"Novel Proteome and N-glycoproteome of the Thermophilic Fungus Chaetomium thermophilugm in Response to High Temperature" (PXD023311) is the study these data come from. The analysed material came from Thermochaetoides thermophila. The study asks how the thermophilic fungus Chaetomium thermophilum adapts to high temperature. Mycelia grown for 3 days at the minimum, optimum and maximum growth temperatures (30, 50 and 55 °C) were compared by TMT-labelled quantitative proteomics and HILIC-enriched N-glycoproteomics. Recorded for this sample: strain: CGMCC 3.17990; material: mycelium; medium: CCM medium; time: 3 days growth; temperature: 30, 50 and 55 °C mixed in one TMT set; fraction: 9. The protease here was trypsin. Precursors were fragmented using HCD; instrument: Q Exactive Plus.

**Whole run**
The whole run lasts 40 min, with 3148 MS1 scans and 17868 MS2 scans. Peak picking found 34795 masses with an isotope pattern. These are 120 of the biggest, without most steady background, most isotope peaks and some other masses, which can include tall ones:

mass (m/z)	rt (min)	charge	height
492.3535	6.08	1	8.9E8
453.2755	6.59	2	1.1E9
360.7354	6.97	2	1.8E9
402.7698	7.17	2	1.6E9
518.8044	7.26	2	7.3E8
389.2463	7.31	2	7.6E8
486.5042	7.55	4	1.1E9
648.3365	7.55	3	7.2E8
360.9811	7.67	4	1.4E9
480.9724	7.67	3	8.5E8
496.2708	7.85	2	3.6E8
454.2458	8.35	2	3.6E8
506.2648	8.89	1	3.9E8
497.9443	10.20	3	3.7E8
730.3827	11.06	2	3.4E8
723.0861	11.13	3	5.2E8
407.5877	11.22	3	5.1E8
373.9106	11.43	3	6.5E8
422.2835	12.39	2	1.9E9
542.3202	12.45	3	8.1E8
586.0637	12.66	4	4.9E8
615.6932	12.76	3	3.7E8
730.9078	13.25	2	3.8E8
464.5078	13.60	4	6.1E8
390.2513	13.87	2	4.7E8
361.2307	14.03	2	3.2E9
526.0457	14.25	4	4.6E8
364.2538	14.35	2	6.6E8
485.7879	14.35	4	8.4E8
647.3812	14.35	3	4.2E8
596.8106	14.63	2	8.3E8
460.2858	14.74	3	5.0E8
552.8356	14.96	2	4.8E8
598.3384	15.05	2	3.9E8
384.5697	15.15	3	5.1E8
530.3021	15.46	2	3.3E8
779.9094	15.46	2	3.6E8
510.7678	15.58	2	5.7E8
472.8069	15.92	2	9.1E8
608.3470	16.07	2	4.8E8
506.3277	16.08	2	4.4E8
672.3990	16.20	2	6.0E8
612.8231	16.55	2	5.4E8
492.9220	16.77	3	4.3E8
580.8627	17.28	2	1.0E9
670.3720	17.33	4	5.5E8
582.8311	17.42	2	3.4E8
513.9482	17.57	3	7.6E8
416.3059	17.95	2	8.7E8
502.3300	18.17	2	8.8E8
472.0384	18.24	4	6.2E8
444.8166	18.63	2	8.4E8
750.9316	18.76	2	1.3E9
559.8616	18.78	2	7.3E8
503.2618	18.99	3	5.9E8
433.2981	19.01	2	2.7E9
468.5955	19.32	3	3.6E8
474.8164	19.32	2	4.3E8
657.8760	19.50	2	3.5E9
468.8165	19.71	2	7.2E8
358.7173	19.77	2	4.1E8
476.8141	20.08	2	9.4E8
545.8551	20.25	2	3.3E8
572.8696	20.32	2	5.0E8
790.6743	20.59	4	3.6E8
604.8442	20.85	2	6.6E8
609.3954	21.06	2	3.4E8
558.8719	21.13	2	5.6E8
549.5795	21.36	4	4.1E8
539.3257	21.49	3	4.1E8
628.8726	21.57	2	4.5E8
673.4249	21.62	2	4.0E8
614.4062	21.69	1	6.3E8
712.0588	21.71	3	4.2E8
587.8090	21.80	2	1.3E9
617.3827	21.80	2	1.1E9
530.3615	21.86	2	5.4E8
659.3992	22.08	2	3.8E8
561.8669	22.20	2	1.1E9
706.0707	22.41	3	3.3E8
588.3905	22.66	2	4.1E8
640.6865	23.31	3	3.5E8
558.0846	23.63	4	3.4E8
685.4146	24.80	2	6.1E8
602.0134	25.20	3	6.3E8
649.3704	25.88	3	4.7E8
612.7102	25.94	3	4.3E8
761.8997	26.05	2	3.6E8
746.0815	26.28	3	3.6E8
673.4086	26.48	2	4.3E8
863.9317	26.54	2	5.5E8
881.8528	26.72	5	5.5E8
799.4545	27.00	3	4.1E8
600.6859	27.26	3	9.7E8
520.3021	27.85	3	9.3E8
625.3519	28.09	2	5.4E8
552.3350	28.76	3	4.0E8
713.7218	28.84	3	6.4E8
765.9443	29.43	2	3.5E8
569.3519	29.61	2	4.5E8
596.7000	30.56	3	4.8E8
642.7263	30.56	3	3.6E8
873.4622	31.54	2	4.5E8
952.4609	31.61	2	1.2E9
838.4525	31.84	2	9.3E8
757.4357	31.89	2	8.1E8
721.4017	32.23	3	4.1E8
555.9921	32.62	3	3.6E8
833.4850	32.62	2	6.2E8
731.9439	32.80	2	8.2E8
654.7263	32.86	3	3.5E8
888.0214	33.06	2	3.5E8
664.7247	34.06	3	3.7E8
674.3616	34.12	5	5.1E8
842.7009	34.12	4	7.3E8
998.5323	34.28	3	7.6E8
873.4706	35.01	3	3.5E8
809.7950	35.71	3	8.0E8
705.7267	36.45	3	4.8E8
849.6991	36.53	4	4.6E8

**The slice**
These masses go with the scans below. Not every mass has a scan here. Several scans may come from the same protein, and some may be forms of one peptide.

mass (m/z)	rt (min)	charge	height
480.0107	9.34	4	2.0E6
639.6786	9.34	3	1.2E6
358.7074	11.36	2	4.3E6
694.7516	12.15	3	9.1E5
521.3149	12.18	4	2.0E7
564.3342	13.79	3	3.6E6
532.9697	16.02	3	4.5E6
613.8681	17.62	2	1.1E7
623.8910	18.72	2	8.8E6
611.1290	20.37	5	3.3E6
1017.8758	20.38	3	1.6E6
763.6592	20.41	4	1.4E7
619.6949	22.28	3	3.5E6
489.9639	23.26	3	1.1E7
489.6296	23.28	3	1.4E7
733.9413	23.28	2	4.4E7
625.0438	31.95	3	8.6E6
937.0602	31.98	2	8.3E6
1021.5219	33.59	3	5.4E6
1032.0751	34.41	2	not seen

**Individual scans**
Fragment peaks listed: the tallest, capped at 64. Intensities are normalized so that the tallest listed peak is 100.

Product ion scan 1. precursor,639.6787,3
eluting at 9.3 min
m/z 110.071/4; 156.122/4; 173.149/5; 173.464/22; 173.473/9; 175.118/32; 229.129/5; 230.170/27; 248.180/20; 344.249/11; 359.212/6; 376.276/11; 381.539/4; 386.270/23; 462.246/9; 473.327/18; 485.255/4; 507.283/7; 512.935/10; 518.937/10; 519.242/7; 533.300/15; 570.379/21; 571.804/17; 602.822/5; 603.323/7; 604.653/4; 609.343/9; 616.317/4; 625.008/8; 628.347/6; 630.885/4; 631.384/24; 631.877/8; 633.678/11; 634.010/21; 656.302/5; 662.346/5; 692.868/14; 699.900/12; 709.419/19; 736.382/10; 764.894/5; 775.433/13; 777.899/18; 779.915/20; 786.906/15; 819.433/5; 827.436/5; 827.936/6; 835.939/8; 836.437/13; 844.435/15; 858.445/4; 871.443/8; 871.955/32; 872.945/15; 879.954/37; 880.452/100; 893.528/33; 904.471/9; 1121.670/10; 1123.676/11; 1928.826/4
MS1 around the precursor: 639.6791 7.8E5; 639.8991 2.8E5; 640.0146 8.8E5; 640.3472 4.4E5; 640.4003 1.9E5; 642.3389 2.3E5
Marked peaks:
  175.118 y1 +R
  533.300 y5
  662.346 y6 +E
  775.433 y7 +L
  904.471 y8 +E
  699.900 y10^2 +HK(+229.16)
  779.915 y11^2 +C(+57.02)
  359.212 b1 +(+229.16)-E
  519.242 b2 +C(+57.02)
  656.302 b3 +H
  507.283 b4^2 +K(+229.16)
  571.804 b5^2 +E
  628.347 b6^2 +L
  692.868 b7^2 +E
  736.382 b8^2 +S
  786.906 b9^2 +T
  836.437 b10^2 +V
  871.955 b11^2 +A
  229.129 y2-NH3
  777.899 b9-H2O^2
  827.436 b10-H2O^2
  633.678 precursor-H2O^3
  634.010 precursor-NH3^3
  110.071 H immonium
  230.170 cleaved tag
  827.936 b10-H2O^2 13C
Rank 1: (+229.16)-EC(+57.02)HK(+229.16)ELESTVAR, 99%
From: Trehalose-6-phosphate synthase-like protein (CTHT_0049680, G0SBC0, Chaetomium thermophilum)

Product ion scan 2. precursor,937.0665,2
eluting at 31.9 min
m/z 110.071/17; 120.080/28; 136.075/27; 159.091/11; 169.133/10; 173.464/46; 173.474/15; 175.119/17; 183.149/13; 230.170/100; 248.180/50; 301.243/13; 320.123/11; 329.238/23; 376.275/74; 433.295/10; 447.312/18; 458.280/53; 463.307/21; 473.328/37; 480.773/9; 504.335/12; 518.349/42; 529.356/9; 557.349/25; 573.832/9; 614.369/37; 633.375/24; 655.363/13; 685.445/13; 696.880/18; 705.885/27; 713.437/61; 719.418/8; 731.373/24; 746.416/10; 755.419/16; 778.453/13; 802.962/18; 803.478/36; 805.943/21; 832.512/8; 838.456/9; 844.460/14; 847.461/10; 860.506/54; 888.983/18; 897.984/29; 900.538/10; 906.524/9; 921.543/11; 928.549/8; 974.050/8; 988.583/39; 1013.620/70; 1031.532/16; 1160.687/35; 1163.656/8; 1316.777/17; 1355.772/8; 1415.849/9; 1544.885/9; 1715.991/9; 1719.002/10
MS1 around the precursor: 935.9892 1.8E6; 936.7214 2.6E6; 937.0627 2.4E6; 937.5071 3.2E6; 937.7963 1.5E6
Marked peaks:
  376.275 y1 +K(+229.16)
  447.312 y2 +A
  518.349 y3 +A
  633.375 y4 +D
  803.478 y6 +GI
  1013.620 y8 +PI
  1160.687 y9 +F
  1316.777 y11 +GV
  1415.849 y12 +V
  1544.885 y13 +E
  329.238 b1 +(+229.16)-V
  458.280 b2 +E
  557.349 b3 +V
  614.369 b4 +G
  713.437 b5 +V
  860.506 b6 +F
  1355.772 b11
  301.243 a1
  529.356 a3
  685.445 a5
  832.512 a6
  928.549 precursor-NH3^2
  120.080 F immonium
  230.170 cleaved tag
Rank 1: (+229.16)-VEVGVFPIGIDAAK(+229.16), 90%
From: Trehalose-6-phosphate synthase-like protein (CTHT_0049680, G0SBC0, Chaetomium thermophilum)

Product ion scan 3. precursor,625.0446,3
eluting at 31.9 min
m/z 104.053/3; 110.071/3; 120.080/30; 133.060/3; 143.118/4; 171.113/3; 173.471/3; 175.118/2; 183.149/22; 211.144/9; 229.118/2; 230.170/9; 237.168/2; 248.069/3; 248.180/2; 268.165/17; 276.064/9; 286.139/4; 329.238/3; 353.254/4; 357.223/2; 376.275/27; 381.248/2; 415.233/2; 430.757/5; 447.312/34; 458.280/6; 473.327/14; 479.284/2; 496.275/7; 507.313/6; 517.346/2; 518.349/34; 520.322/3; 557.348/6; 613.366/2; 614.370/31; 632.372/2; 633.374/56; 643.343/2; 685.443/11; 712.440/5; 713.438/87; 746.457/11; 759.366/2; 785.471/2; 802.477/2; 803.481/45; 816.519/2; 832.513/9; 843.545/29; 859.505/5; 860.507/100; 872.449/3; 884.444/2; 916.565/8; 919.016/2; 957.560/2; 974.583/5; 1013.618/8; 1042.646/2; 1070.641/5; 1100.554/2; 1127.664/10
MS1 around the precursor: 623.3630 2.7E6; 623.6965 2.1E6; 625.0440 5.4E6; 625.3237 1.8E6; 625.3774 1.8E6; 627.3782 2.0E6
The same neutral mass as scan 2, at another charge and at about the same time. Recurring here: scan 2's b5, b6, y1, y2, y3, y4, y6 and y8.
Marked peaks:
  376.275 y1 +K(+229.16)
  447.312 y2 +A
  518.349 y3 +A
  633.374 y4 +D
  746.457 y5 +I
  803.481 y6 +G
  916.565 y7 +I
  1013.618 y8 +P
  507.313 y8^2
  329.238 b1 +(+229.16)-V
  458.280 b2 +E
  557.348 b3 +V
  614.370 b4 +G
  713.438 b5 +V
  860.507 b6 +F
  957.560 b7 +P
  1070.641 b8 +I
  1127.664 b9 +G
  785.471 y6-H2O
  685.443 a5
  832.513 a6
  1042.646 a8
  143.118 internal IG-CO
  171.113 internal IG
  183.149 internal PI-CO
  211.144 internal PI
  229.118 internal EV
  268.165 internal PIG
  286.139 internal EVG
  381.248 internal PIGI
  415.233 internal FPIG
  496.275 internal PIGID
  120.080 F immonium
  230.170 cleaved tag
Rank 1: (+229.16)-VEVGVFPIGIDAAK(+229.16), 99%
From: Trehalose-6-phosphate synthase-like protein (CTHT_0049680, G0SBC0, Chaetomium thermophilum)

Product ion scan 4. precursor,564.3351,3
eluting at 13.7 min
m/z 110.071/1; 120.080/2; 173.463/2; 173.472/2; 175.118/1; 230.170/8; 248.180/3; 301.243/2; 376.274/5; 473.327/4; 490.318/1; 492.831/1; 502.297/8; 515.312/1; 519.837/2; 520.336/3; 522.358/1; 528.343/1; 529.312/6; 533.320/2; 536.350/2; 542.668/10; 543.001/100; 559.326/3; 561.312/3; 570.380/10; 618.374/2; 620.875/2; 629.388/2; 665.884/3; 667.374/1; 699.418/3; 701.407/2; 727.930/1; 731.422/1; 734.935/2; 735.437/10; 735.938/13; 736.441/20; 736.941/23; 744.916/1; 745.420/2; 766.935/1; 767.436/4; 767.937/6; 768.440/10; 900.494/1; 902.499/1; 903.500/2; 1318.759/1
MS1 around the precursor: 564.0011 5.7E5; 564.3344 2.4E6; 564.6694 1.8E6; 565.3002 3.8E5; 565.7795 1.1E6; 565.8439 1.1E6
Marked peaks:
  376.274 y1 +K(+229.16)
  473.327 y2 +P
  570.380 y3 +P
  492.831 y5^2 +GK(+229.16)
  536.350 y6^2 +S
  629.388 y7^2 +W
  561.312 b6^2
  620.875 y7-NH3^2
  543.001 precursor-CH4SO^3
  230.170 cleaved tag
Rank 1: (+229.16)-GM(+15.99)WSGK(+229.16)PPK(+229.16), 90%
From: Probable endonuclease LCL3 (CTHT_0013430, G0S1F7, Chaetomium thermophilum)

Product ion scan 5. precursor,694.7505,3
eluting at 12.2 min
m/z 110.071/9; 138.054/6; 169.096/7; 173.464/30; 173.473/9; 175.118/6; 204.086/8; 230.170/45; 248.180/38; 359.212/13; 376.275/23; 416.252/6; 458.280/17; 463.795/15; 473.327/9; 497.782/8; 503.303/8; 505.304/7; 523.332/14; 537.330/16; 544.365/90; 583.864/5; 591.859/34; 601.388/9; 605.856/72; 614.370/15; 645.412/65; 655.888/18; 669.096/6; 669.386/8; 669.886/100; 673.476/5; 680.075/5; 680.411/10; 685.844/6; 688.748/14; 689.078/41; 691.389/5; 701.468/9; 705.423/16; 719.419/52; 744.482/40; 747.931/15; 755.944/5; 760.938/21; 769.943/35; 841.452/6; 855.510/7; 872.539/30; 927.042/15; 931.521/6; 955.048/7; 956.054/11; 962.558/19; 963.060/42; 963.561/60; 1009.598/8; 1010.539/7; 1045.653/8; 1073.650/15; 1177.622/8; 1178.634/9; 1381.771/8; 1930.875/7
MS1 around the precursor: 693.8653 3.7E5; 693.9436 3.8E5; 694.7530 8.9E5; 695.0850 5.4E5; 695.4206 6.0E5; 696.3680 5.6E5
Marked peaks:
  376.275 y1 +K(+229.16)
  544.365 y3 +PA
  645.412 y4 +T
  744.482 y5 +V
  872.539 y6 +Q
  1009.598 y7 +H
  505.304 y7^2
  1381.771 y10 +PQF
  691.389 y10^2
  701.468 b3 +(+229.16)-GGK(+229.16)
  463.795 b5^2 +PQ
  1073.650 b6 +F
  537.330 b6^2
  605.856 b7^2 +H
  669.886 b8^2 +Q
  719.419 b9^2 +V
  769.943 b10^2 +T
  855.510 y6-NH3
  760.938 b10-H2O^2
  673.476 a3
  1045.653 a6
  688.748 precursor-H2O^3
  689.078 precursor-NH3^3
  169.096 internal PA
  110.071 H immonium
  230.170 cleaved tag
Rank 1: (+229.16)-GGK(+229.16)PQFHQVTPAK(+229.16), 99%
From: Amidophosphoribosyltransferase (CTHT_0062440, G0SE51, Chaetomium thermophilum)

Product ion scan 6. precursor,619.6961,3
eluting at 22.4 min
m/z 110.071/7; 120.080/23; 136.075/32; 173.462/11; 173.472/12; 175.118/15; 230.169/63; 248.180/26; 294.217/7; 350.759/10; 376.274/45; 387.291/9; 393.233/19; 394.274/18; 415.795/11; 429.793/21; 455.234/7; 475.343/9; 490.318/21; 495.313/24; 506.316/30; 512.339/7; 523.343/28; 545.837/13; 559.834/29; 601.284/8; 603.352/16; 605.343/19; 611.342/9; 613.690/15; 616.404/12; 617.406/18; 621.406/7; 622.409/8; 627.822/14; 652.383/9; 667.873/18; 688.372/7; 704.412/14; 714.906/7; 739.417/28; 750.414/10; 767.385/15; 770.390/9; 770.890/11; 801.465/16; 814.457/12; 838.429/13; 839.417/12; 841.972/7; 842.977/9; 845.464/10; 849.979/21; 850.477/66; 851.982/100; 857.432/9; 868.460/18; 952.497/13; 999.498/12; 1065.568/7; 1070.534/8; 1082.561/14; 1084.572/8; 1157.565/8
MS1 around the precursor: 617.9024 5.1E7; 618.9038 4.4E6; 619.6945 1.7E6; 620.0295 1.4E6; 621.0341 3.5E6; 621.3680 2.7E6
Marked peaks:
  376.274 y1 +K(+229.16)
  523.343 y2 +F
  652.383 y3 +E
  739.417 y4 +S
  868.460 y5 +E
  999.498 y6 +M
  1070.534 y7 +A
  1157.565 y8 +S
  294.217 b1^2 +(+229.16)-K(+229.16)
  350.759 b2^2 +L
  394.274 b3^2 +S
  429.793 b4^2 +A
  495.313 b5^2 +M
  559.834 b6^2 +E
  603.352 b7^2 +S
  667.873 b8^2 +E
  506.316 y2-NH3
  613.690 precursor-H2O^3
  120.080 F immonium
  230.169 cleaved tag
Rank 1: (+229.16)-K(+229.16)LSAMESEFK(+229.16), 99%
From: Amidophosphoribosyltransferase (CTHT_0062440, G0SE51, Chaetomium thermophilum)

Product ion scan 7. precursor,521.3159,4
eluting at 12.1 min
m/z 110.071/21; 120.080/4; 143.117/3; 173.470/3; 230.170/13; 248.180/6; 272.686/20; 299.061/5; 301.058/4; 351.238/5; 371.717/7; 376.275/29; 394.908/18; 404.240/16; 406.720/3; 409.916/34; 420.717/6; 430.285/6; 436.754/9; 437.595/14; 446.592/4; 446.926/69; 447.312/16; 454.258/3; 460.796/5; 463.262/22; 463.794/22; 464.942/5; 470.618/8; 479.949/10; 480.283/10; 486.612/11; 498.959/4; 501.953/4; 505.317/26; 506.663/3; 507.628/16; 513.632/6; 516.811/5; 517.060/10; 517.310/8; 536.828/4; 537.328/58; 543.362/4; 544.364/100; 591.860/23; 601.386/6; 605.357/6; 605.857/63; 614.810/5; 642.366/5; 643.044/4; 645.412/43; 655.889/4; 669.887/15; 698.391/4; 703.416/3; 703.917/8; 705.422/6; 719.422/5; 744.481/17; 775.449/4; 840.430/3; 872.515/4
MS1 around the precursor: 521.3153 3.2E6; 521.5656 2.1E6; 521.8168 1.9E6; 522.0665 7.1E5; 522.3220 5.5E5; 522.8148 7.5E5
The same neutral mass as scan 5, at another charge and at about the same time. Recurring here: that scan's b6^2, b7^2, b8^2, b9^2, y1, y3, y4 and y5.
Marked peaks:
  376.275 y1 +K(+229.16)
  447.312 y2 +A
  544.364 y3 +P
  272.686 y3^2
  645.412 y4 +T
  744.481 y5 +V
  351.238 b3^2 +(+229.16)-GGK(+229.16)
  463.794 b5^2 +PQ
  537.328 b6^2 +F
  605.857 b7^2 +H
  404.240 b7^3
  669.887 b8^2 +Q
  446.926 b8^3
  719.422 b9^2 +V
  479.949 b9^3
  513.632 b10^3 +T
  430.285 y2-NH3
  516.811 precursor-H2O^4
  517.060 precursor-NH3^4
  110.071 H immonium
  120.080 F immonium
  230.170 cleaved tag
  480.283 b9^3 13C
  517.310 precursor-NH3^4 13C
Rank 1: (+229.16)-GGK(+229.16)PQFHQVTPAK(+229.16), 99%
From: Amidophosphoribosyltransferase (CTHT_0062440, G0SE51, Chaetomium thermophilum)

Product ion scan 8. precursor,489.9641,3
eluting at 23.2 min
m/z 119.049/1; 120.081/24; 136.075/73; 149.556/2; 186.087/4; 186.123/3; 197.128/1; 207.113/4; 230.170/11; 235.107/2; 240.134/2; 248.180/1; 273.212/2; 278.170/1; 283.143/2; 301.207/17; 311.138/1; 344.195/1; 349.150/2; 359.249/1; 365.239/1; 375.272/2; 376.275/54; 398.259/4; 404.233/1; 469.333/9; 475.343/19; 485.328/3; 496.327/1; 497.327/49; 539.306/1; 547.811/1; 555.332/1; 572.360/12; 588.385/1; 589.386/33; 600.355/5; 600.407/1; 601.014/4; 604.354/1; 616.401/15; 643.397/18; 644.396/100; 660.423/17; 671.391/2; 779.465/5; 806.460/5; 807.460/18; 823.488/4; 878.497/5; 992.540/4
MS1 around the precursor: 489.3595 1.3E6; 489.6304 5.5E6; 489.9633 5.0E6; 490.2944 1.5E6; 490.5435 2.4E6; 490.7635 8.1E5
Marked peaks:
  376.275 y1 +K(+229.16)
  475.343 y2 +V
  589.386 y3 +N
  660.423 y4 +A
  823.488 y5 +Y
  301.207 b1 +(+229.16)-A
  398.259 b2 +P
  497.327 b3 +V
  644.396 b4 +F
  807.460 b5 +Y
  878.497 b6 +A
  992.540 b7 +N
  359.249 y1-NH3
  572.360 y3-NH3
  643.397 y4-NH3
  806.460 y5-NH3
  273.212 a1
  469.333 a3
  616.401 a4
  779.465 a5
  186.087 internal AN
  197.128 internal PV
  207.113 internal YA-CO
  235.107 internal YA
  283.143 internal FY-CO
  311.138 internal FY
  344.195 internal PVF
  349.150 internal YAN
  120.081 F immonium
  136.075 Y immonium
  230.170 cleaved tag
Rank 1: (+229.16)-APVFYANVK(+229.16) as its M+1 isotope, 99%
From: Probable endonuclease LCL3 (CTHT_0013430, G0S1F7, Chaetomium thermophilum)

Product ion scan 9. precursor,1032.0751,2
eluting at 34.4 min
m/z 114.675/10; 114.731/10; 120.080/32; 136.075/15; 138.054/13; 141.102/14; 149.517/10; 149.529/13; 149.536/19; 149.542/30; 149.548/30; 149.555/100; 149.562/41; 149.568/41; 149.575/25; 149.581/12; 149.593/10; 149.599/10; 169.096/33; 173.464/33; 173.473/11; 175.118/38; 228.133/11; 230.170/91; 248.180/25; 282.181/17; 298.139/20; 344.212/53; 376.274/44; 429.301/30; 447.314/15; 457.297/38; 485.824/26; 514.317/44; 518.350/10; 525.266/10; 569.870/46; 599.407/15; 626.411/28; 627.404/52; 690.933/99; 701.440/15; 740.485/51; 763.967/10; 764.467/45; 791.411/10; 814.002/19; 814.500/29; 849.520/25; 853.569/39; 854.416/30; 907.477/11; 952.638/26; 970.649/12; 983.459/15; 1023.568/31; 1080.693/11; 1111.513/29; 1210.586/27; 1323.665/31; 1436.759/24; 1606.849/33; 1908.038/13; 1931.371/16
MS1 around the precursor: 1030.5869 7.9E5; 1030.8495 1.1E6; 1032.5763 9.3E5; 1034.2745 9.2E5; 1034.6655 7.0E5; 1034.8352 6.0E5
Marked peaks:
  175.118 y1 +R
  854.416 y7
  983.459 y8 +E
  1111.513 y9 +Q
  1210.586 y10 +V
  1323.665 y11 +L
  1436.759 y12 +L
  1606.849 y14 +GL
  344.212 b1 +(+229.16)-N
  457.297 b2 +I
  514.317 b3 +G
  627.404 b4 +L
  740.485 b5 +L
  853.569 b6 +L
  952.638 b7 +V
  1080.693 b8 +Q
  429.301 a2
  599.407 a4
  1023.568 precursor-NH3^2
  136.075 Y immonium
  230.170 cleaved tag
Rank 1: (+229.16)-NIGLLLVQEGYC(+57.02)SVIR, 99%
From: Probable endonuclease LCL3 (CTHT_0013430, G0S1F7, Chaetomium thermophilum)

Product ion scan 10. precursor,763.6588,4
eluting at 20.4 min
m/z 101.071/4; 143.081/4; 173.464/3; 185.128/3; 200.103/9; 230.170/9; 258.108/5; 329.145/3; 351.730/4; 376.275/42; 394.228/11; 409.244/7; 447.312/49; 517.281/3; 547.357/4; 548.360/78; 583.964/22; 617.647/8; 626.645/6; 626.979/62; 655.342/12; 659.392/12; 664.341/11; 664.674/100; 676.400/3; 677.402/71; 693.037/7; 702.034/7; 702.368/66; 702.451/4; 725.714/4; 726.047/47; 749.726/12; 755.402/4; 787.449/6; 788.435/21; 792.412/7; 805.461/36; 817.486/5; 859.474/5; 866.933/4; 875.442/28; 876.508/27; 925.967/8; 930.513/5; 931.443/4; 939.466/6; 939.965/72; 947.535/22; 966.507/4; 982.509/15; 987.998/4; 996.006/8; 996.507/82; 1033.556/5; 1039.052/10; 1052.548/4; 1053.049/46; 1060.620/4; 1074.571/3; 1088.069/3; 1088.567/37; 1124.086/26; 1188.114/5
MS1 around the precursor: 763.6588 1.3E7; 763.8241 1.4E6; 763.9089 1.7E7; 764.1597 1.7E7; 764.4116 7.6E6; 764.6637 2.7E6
Marked peaks:
  376.275 y1 +K(+229.16)
  447.312 y2 +A
  548.360 y3 +T
  677.402 y4 +E
  805.461 y5 +Q
  947.535 y7 +AA
  1060.620 y8 +L
  702.451 b2 +(+229.16)-K(+229.16)D
  351.730 b2^2
  817.486 b3 +D
  409.244 b3^2
  1033.556 b5 +TD
  517.281 b5^2
  875.442 b11^2
  583.964 b11^3
  939.965 b12^2 +E
  626.979 b12^3
  996.507 b13^2 +L
  664.674 b13^3
  1053.049 b14^2 +L
  702.368 b14^3
  1088.567 b15^2 +A
  726.047 b15^3
  1124.086 b16^2 +A
  749.726 b16^3
  1188.114 b17^2 +Q
  792.412 b17^3
  659.392 y4-H2O
  787.449 y5-H2O
  788.435 y5-NH3
  394.228 y5-H2O^2
  859.474 y6-NH3
  930.513 y7-NH3
  866.933 b11-NH3^2
  931.443 b12-NH3^2
  987.998 b13-NH3^2
  143.081 internal AA
  185.128 internal LA
  200.103 internal AQ
  258.108 internal QE
  329.145 internal AQE
  101.071 Q immonium
  230.170 cleaved tag
Rank 1: (+229.16)-K(+229.16)DDTDRAPNYDELLAAQETAK(+229.16), 99%
From: Probable endonuclease LCL3 (CTHT_0013430, G0S1F7, Chaetomium thermophilum)

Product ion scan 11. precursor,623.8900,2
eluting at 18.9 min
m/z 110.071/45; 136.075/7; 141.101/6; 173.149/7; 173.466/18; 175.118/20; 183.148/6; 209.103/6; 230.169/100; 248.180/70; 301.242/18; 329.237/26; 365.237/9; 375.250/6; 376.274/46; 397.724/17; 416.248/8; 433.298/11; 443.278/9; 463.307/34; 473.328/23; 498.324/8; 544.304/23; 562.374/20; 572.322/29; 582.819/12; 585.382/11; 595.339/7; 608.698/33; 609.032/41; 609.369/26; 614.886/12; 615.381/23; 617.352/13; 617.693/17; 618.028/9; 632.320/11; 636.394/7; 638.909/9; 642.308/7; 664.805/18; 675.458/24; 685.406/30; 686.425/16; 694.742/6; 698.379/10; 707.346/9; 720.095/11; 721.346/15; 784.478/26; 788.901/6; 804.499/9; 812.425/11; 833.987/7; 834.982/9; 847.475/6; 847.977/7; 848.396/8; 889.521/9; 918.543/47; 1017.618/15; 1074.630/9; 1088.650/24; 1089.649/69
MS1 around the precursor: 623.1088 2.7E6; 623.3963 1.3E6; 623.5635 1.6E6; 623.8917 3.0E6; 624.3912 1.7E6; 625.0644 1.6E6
Marked peaks:
  376.274 y1 +K(+229.16)
  463.307 y2 +S
  562.374 y3 +V
  675.458 y4 +L
  804.499 y5 +E
  918.543 y6 +N
  329.237 b1 +(+229.16)-V
  443.278 b2 +N
  572.322 b3 +E
  685.406 b4 +L
  784.478 b5 +V
  301.242 a1
  614.886 precursor-H2O^2
  615.381 precursor-NH3^2
  230.169 cleaved tag
Rank 1: (+229.16)-VNELVSK(+229.16), 99%
From: Trehalose-6-phosphate synthase-like protein (CTHT_0049680, G0SBC0, Chaetomium thermophilum)

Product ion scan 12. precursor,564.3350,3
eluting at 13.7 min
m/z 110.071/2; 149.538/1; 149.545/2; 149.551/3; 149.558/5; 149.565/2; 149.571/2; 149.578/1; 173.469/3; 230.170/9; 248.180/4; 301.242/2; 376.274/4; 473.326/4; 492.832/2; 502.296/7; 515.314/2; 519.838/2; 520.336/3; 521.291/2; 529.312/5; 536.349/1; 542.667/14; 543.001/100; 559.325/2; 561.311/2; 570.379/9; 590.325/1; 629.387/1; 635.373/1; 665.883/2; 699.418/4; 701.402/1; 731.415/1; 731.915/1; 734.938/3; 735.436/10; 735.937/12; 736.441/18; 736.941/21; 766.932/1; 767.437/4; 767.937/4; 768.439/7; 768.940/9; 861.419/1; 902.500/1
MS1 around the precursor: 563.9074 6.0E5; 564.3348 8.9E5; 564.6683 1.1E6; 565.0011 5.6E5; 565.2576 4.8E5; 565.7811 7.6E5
The same precursor as scan 4 and at about the same time. The peaks in common include that scan's b6^2, y1, y2, y3, y5^2, y6^2 and y7^2.
Marked peaks:
  376.274 y1 +K(+229.16)
  473.326 y2 +P
  570.379 y3 +P
  492.832 y5^2 +GK(+229.16)
  536.349 y6^2 +S
  629.387 y7^2 +W
  561.311 b6^2
  543.001 precursor-CH4SO^3
  230.170 cleaved tag
Rank 1: (+229.16)-GM(+15.99)WSGK(+229.16)PPK(+229.16), 90%
From: Probable endonuclease LCL3 (CTHT_0013430, G0S1F7, Chaetomium thermophilum)

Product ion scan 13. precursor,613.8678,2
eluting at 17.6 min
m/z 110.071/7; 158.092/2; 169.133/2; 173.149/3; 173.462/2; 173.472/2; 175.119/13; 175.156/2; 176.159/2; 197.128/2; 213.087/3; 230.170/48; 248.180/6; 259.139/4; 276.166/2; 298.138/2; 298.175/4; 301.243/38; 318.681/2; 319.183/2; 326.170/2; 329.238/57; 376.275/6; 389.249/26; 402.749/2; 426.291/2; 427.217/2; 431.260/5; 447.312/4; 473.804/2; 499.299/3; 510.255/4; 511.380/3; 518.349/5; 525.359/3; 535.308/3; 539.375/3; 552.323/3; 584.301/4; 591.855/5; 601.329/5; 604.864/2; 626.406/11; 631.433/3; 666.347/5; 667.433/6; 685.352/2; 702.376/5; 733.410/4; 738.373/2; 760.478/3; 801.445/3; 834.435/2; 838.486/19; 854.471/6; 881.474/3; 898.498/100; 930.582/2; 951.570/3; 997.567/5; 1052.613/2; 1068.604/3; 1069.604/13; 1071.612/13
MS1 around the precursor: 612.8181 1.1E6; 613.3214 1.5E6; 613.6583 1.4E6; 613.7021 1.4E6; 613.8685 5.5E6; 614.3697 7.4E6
Marked peaks:
  175.119 y1 +R
  276.166 y2 +T
  389.249 y3 +I
  601.329 y5 +PD
  702.376 y6 +T
  801.445 y7 +V
  898.498 y8 +P
  329.238 b1 +(+229.16)-V
  426.291 b2 +P
  525.359 b3 +V
  626.406 b4 +T
  838.486 b6 +PD
  951.570 b7 +I
  1052.613 b8 +T
  158.092 y1-NH3
  259.139 y2-NH3
  584.301 y5-NH3
  685.352 y6-NH3
  881.474 y8-NH3
  301.243 a1
  604.864 precursor-H2O^2
  169.133 internal PV-CO
  197.128 internal PV
  213.087 internal PD
  298.175 internal PVT
  326.170 internal PDI
  427.217 internal TPDI
  510.255 internal PVTPD
  230.170 cleaved tag
Rank 1: (+229.16)-VPVTPDITR, 99%
From: Trehalose-6-phosphate synthase-like protein (CTHT_0049680, G0SBC0, Chaetomium thermophilum)

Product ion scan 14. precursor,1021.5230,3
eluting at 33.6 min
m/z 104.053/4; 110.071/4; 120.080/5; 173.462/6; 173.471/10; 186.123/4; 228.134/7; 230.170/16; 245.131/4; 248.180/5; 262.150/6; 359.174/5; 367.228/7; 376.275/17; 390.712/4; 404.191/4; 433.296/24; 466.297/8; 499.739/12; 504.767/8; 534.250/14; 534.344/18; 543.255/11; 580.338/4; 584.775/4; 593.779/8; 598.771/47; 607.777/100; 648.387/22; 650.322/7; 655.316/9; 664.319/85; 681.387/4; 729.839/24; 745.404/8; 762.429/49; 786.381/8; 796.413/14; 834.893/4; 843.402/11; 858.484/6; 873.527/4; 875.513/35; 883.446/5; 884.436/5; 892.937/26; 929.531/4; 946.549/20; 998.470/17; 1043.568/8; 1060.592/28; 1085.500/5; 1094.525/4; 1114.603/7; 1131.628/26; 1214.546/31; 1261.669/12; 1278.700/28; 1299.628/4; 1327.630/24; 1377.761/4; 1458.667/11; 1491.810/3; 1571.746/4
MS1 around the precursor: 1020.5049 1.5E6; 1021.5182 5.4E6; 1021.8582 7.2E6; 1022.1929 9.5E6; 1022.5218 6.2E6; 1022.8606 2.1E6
Marked peaks:
  376.275 y1 +K(+229.16)
  433.296 y2 +G
  534.344 y3 +T
  648.387 y4 +N
  762.429 y5 +N
  875.513 y6 +L
  946.549 y7 +A
  1060.592 y8 +N
  1131.628 y9 +A
  1278.700 y10 +F
  1377.761 y11 +V
  1491.810 y12 +N
  367.228 b1 +(+229.16)-H
  466.297 b2 +V
  580.338 b3 +N
  681.387 b4 +T
  796.413 b5 +D
  883.446 b6 +S
  998.470 b7 +D
  499.739 b7^2
  1085.500 b8 +S
  543.255 b8^2
  1214.546 b9 +E
  607.777 b9^2
  1327.630 b10 +L
  664.319 b10^2
  1458.667 b11 +M
  729.839 b11^2
  1571.746 b12 +L
  786.381 b12^2
  843.402 b13^2 +N
  892.937 b14^2 +V
  1094.525 b18^2
  745.404 y5-NH3
  858.484 y6-NH3
  929.531 y7-NH3
  1043.568 y8-NH3
  1114.603 y9-NH3
  1261.669 y10-NH3
  534.250 b8-H2O^2
  598.771 b9-H2O^2
  655.316 b10-H2O^2
  834.893 b13-NH3^2
  1299.628 a10
  228.134 internal LN
  245.131 internal LM
  359.174 internal MLN
  404.191 internal FANA
  104.053 M immonium
  110.071 H immonium
  120.080 F immonium
  230.170 cleaved tag
Rank 1: (+229.16)-HVNTDSDSELMLNVFANALNNTGK(+229.16), 99%
From: Amidophosphoribosyltransferase (CTHT_0062440, G0SE51, Chaetomium thermophilum)

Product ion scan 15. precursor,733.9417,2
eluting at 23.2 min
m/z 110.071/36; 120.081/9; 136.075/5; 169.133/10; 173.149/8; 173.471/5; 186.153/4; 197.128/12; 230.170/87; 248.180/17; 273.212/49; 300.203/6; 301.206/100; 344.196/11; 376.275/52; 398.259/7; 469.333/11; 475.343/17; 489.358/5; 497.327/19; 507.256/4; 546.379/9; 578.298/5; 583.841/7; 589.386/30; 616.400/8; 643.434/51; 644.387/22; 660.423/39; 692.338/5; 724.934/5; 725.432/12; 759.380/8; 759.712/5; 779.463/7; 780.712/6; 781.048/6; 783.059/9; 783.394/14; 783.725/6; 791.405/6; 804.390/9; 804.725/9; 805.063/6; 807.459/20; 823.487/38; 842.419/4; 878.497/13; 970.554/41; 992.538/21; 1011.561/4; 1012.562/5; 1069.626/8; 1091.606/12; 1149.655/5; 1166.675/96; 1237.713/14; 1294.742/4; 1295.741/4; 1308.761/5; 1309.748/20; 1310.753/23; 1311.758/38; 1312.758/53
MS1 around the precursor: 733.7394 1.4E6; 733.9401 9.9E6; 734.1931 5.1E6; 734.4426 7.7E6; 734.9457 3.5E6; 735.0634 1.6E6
Marked peaks:
  376.275 y1 +K(+229.16)
  475.343 y2 +V
  589.386 y3 +N
  660.423 y4 +A
  823.487 y5 +Y
  970.554 y6 +F
  1069.626 y7 +V
  1166.675 y8 +P
  583.841 y8^2
  301.206 b1 +(+229.16)-A
  398.259 b2 +P
  497.327 b3 +V
  807.459 b5 +FY
  878.497 b6 +A
  992.538 b7 +N
  1091.606 b8 +V
  1149.655 y8-NH3
  273.212 a1
  469.333 a3
  779.463 a5
  724.934 precursor-H2O^2
  725.432 precursor-NH3^2
  169.133 internal PV-CO
  197.128 internal PV
  344.196 internal PVF
  507.256 internal PVFY
  578.298 internal PVFYA
  692.338 internal PVFYAN
  120.081 F immonium
  136.075 Y immonium
  230.170 cleaved tag
Rank 1: (+229.16)-APVFYANVK(+229.16), 99%
From: Probable endonuclease LCL3 (CTHT_0013430, G0S1F7, Chaetomium thermophilum)

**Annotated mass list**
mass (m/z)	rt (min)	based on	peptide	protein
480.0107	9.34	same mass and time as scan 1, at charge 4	(+229.16)-EC(+57.02)HK(+229.16)ELESTVAR	Trehalose-6-phosphate synthase-like protein (G0SBC0)
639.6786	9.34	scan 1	(+229.16)-EC(+57.02)HK(+229.16)ELESTVAR	Trehalose-6-phosphate synthase-like protein (G0SBC0)
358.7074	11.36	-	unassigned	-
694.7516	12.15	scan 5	(+229.16)-GGK(+229.16)PQFHQVTPAK(+229.16)	Amidophosphoribosyltransferase (G0SE51)
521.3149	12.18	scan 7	(+229.16)-GGK(+229.16)PQFHQVTPAK(+229.16)	Amidophosphoribosyltransferase (G0SE51)
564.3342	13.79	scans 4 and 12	(+229.16)-GM(+15.99)WSGK(+229.16)PPK(+229.16)	Probable endonuclease LCL3 (G0S1F7)
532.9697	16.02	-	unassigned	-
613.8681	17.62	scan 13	(+229.16)-VPVTPDITR	Trehalose-6-phosphate synthase-like protein (G0SBC0)
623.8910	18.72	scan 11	(+229.16)-VNELVSK(+229.16)	Trehalose-6-phosphate synthase-like protein (G0SBC0)
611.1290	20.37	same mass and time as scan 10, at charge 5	(+229.16)-K(+229.16)DDTDRAPNYDELLAAQETAK(+229.16)	Probable endonuclease LCL3 (G0S1F7)
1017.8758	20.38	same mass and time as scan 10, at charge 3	(+229.16)-K(+229.16)DDTDRAPNYDELLAAQETAK(+229.16)	Probable endonuclease LCL3 (G0S1F7)
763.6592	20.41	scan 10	(+229.16)-K(+229.16)DDTDRAPNYDELLAAQETAK(+229.16)	Probable endonuclease LCL3 (G0S1F7)
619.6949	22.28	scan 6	(+229.16)-K(+229.16)LSAMESEFK(+229.16)	Amidophosphoribosyltransferase (G0SE51)
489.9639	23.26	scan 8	(+229.16)-APVFYANVK(+229.16) as its M+1 isotope	Probable endonuclease LCL3 (G0S1F7)
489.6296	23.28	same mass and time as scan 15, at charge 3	(+229.16)-APVFYANVK(+229.16)	Probable endonuclease LCL3 (G0S1F7)
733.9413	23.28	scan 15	(+229.16)-APVFYANVK(+229.16)	Probable endonuclease LCL3 (G0S1F7)
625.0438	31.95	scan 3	(+229.16)-VEVGVFPIGIDAAK(+229.16)	Trehalose-6-phosphate synthase-like protein (G0SBC0)
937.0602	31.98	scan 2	(+229.16)-VEVGVFPIGIDAAK(+229.16)	Trehalose-6-phosphate synthase-like protein (G0SBC0)
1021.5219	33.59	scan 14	(+229.16)-HVNTDSDSELMLNVFANALNNTGK(+229.16)	Amidophosphoribosyltransferase (G0SE51)
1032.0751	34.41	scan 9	(+229.16)-NIGLLLVQEGYC(+57.02)SVIR	Probable endonuclease LCL3 (G0S1F7)

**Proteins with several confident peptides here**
- Scans 1, 2, 3, 11 and 13: 4 peptides of Trehalose-6-phosphate synthase-like protein (CTHT_0049680, G0SBC0, Chaetomium thermophilum). These scans cover residues 34-42, 424-437, 523-529 and 826-837 of its 971 residues.
- Scans 4, 8, 9, 10, 12 and 15: 4 peptides of Probable endonuclease LCL3 (CTHT_0013430, G0S1F7, Chaetomium thermophilum). These scans cover residues 2-10, 406-421, 424-444 and 449-457 of its 885 residues.
- Scans 5, 6, 7 and 14: 3 peptides of Amidophosphoribosyltransferase (CTHT_0062440, G0SE51, Chaetomium thermophilum). These scans cover residues 127-150, 243-255 and 360-369 of its 576 residues.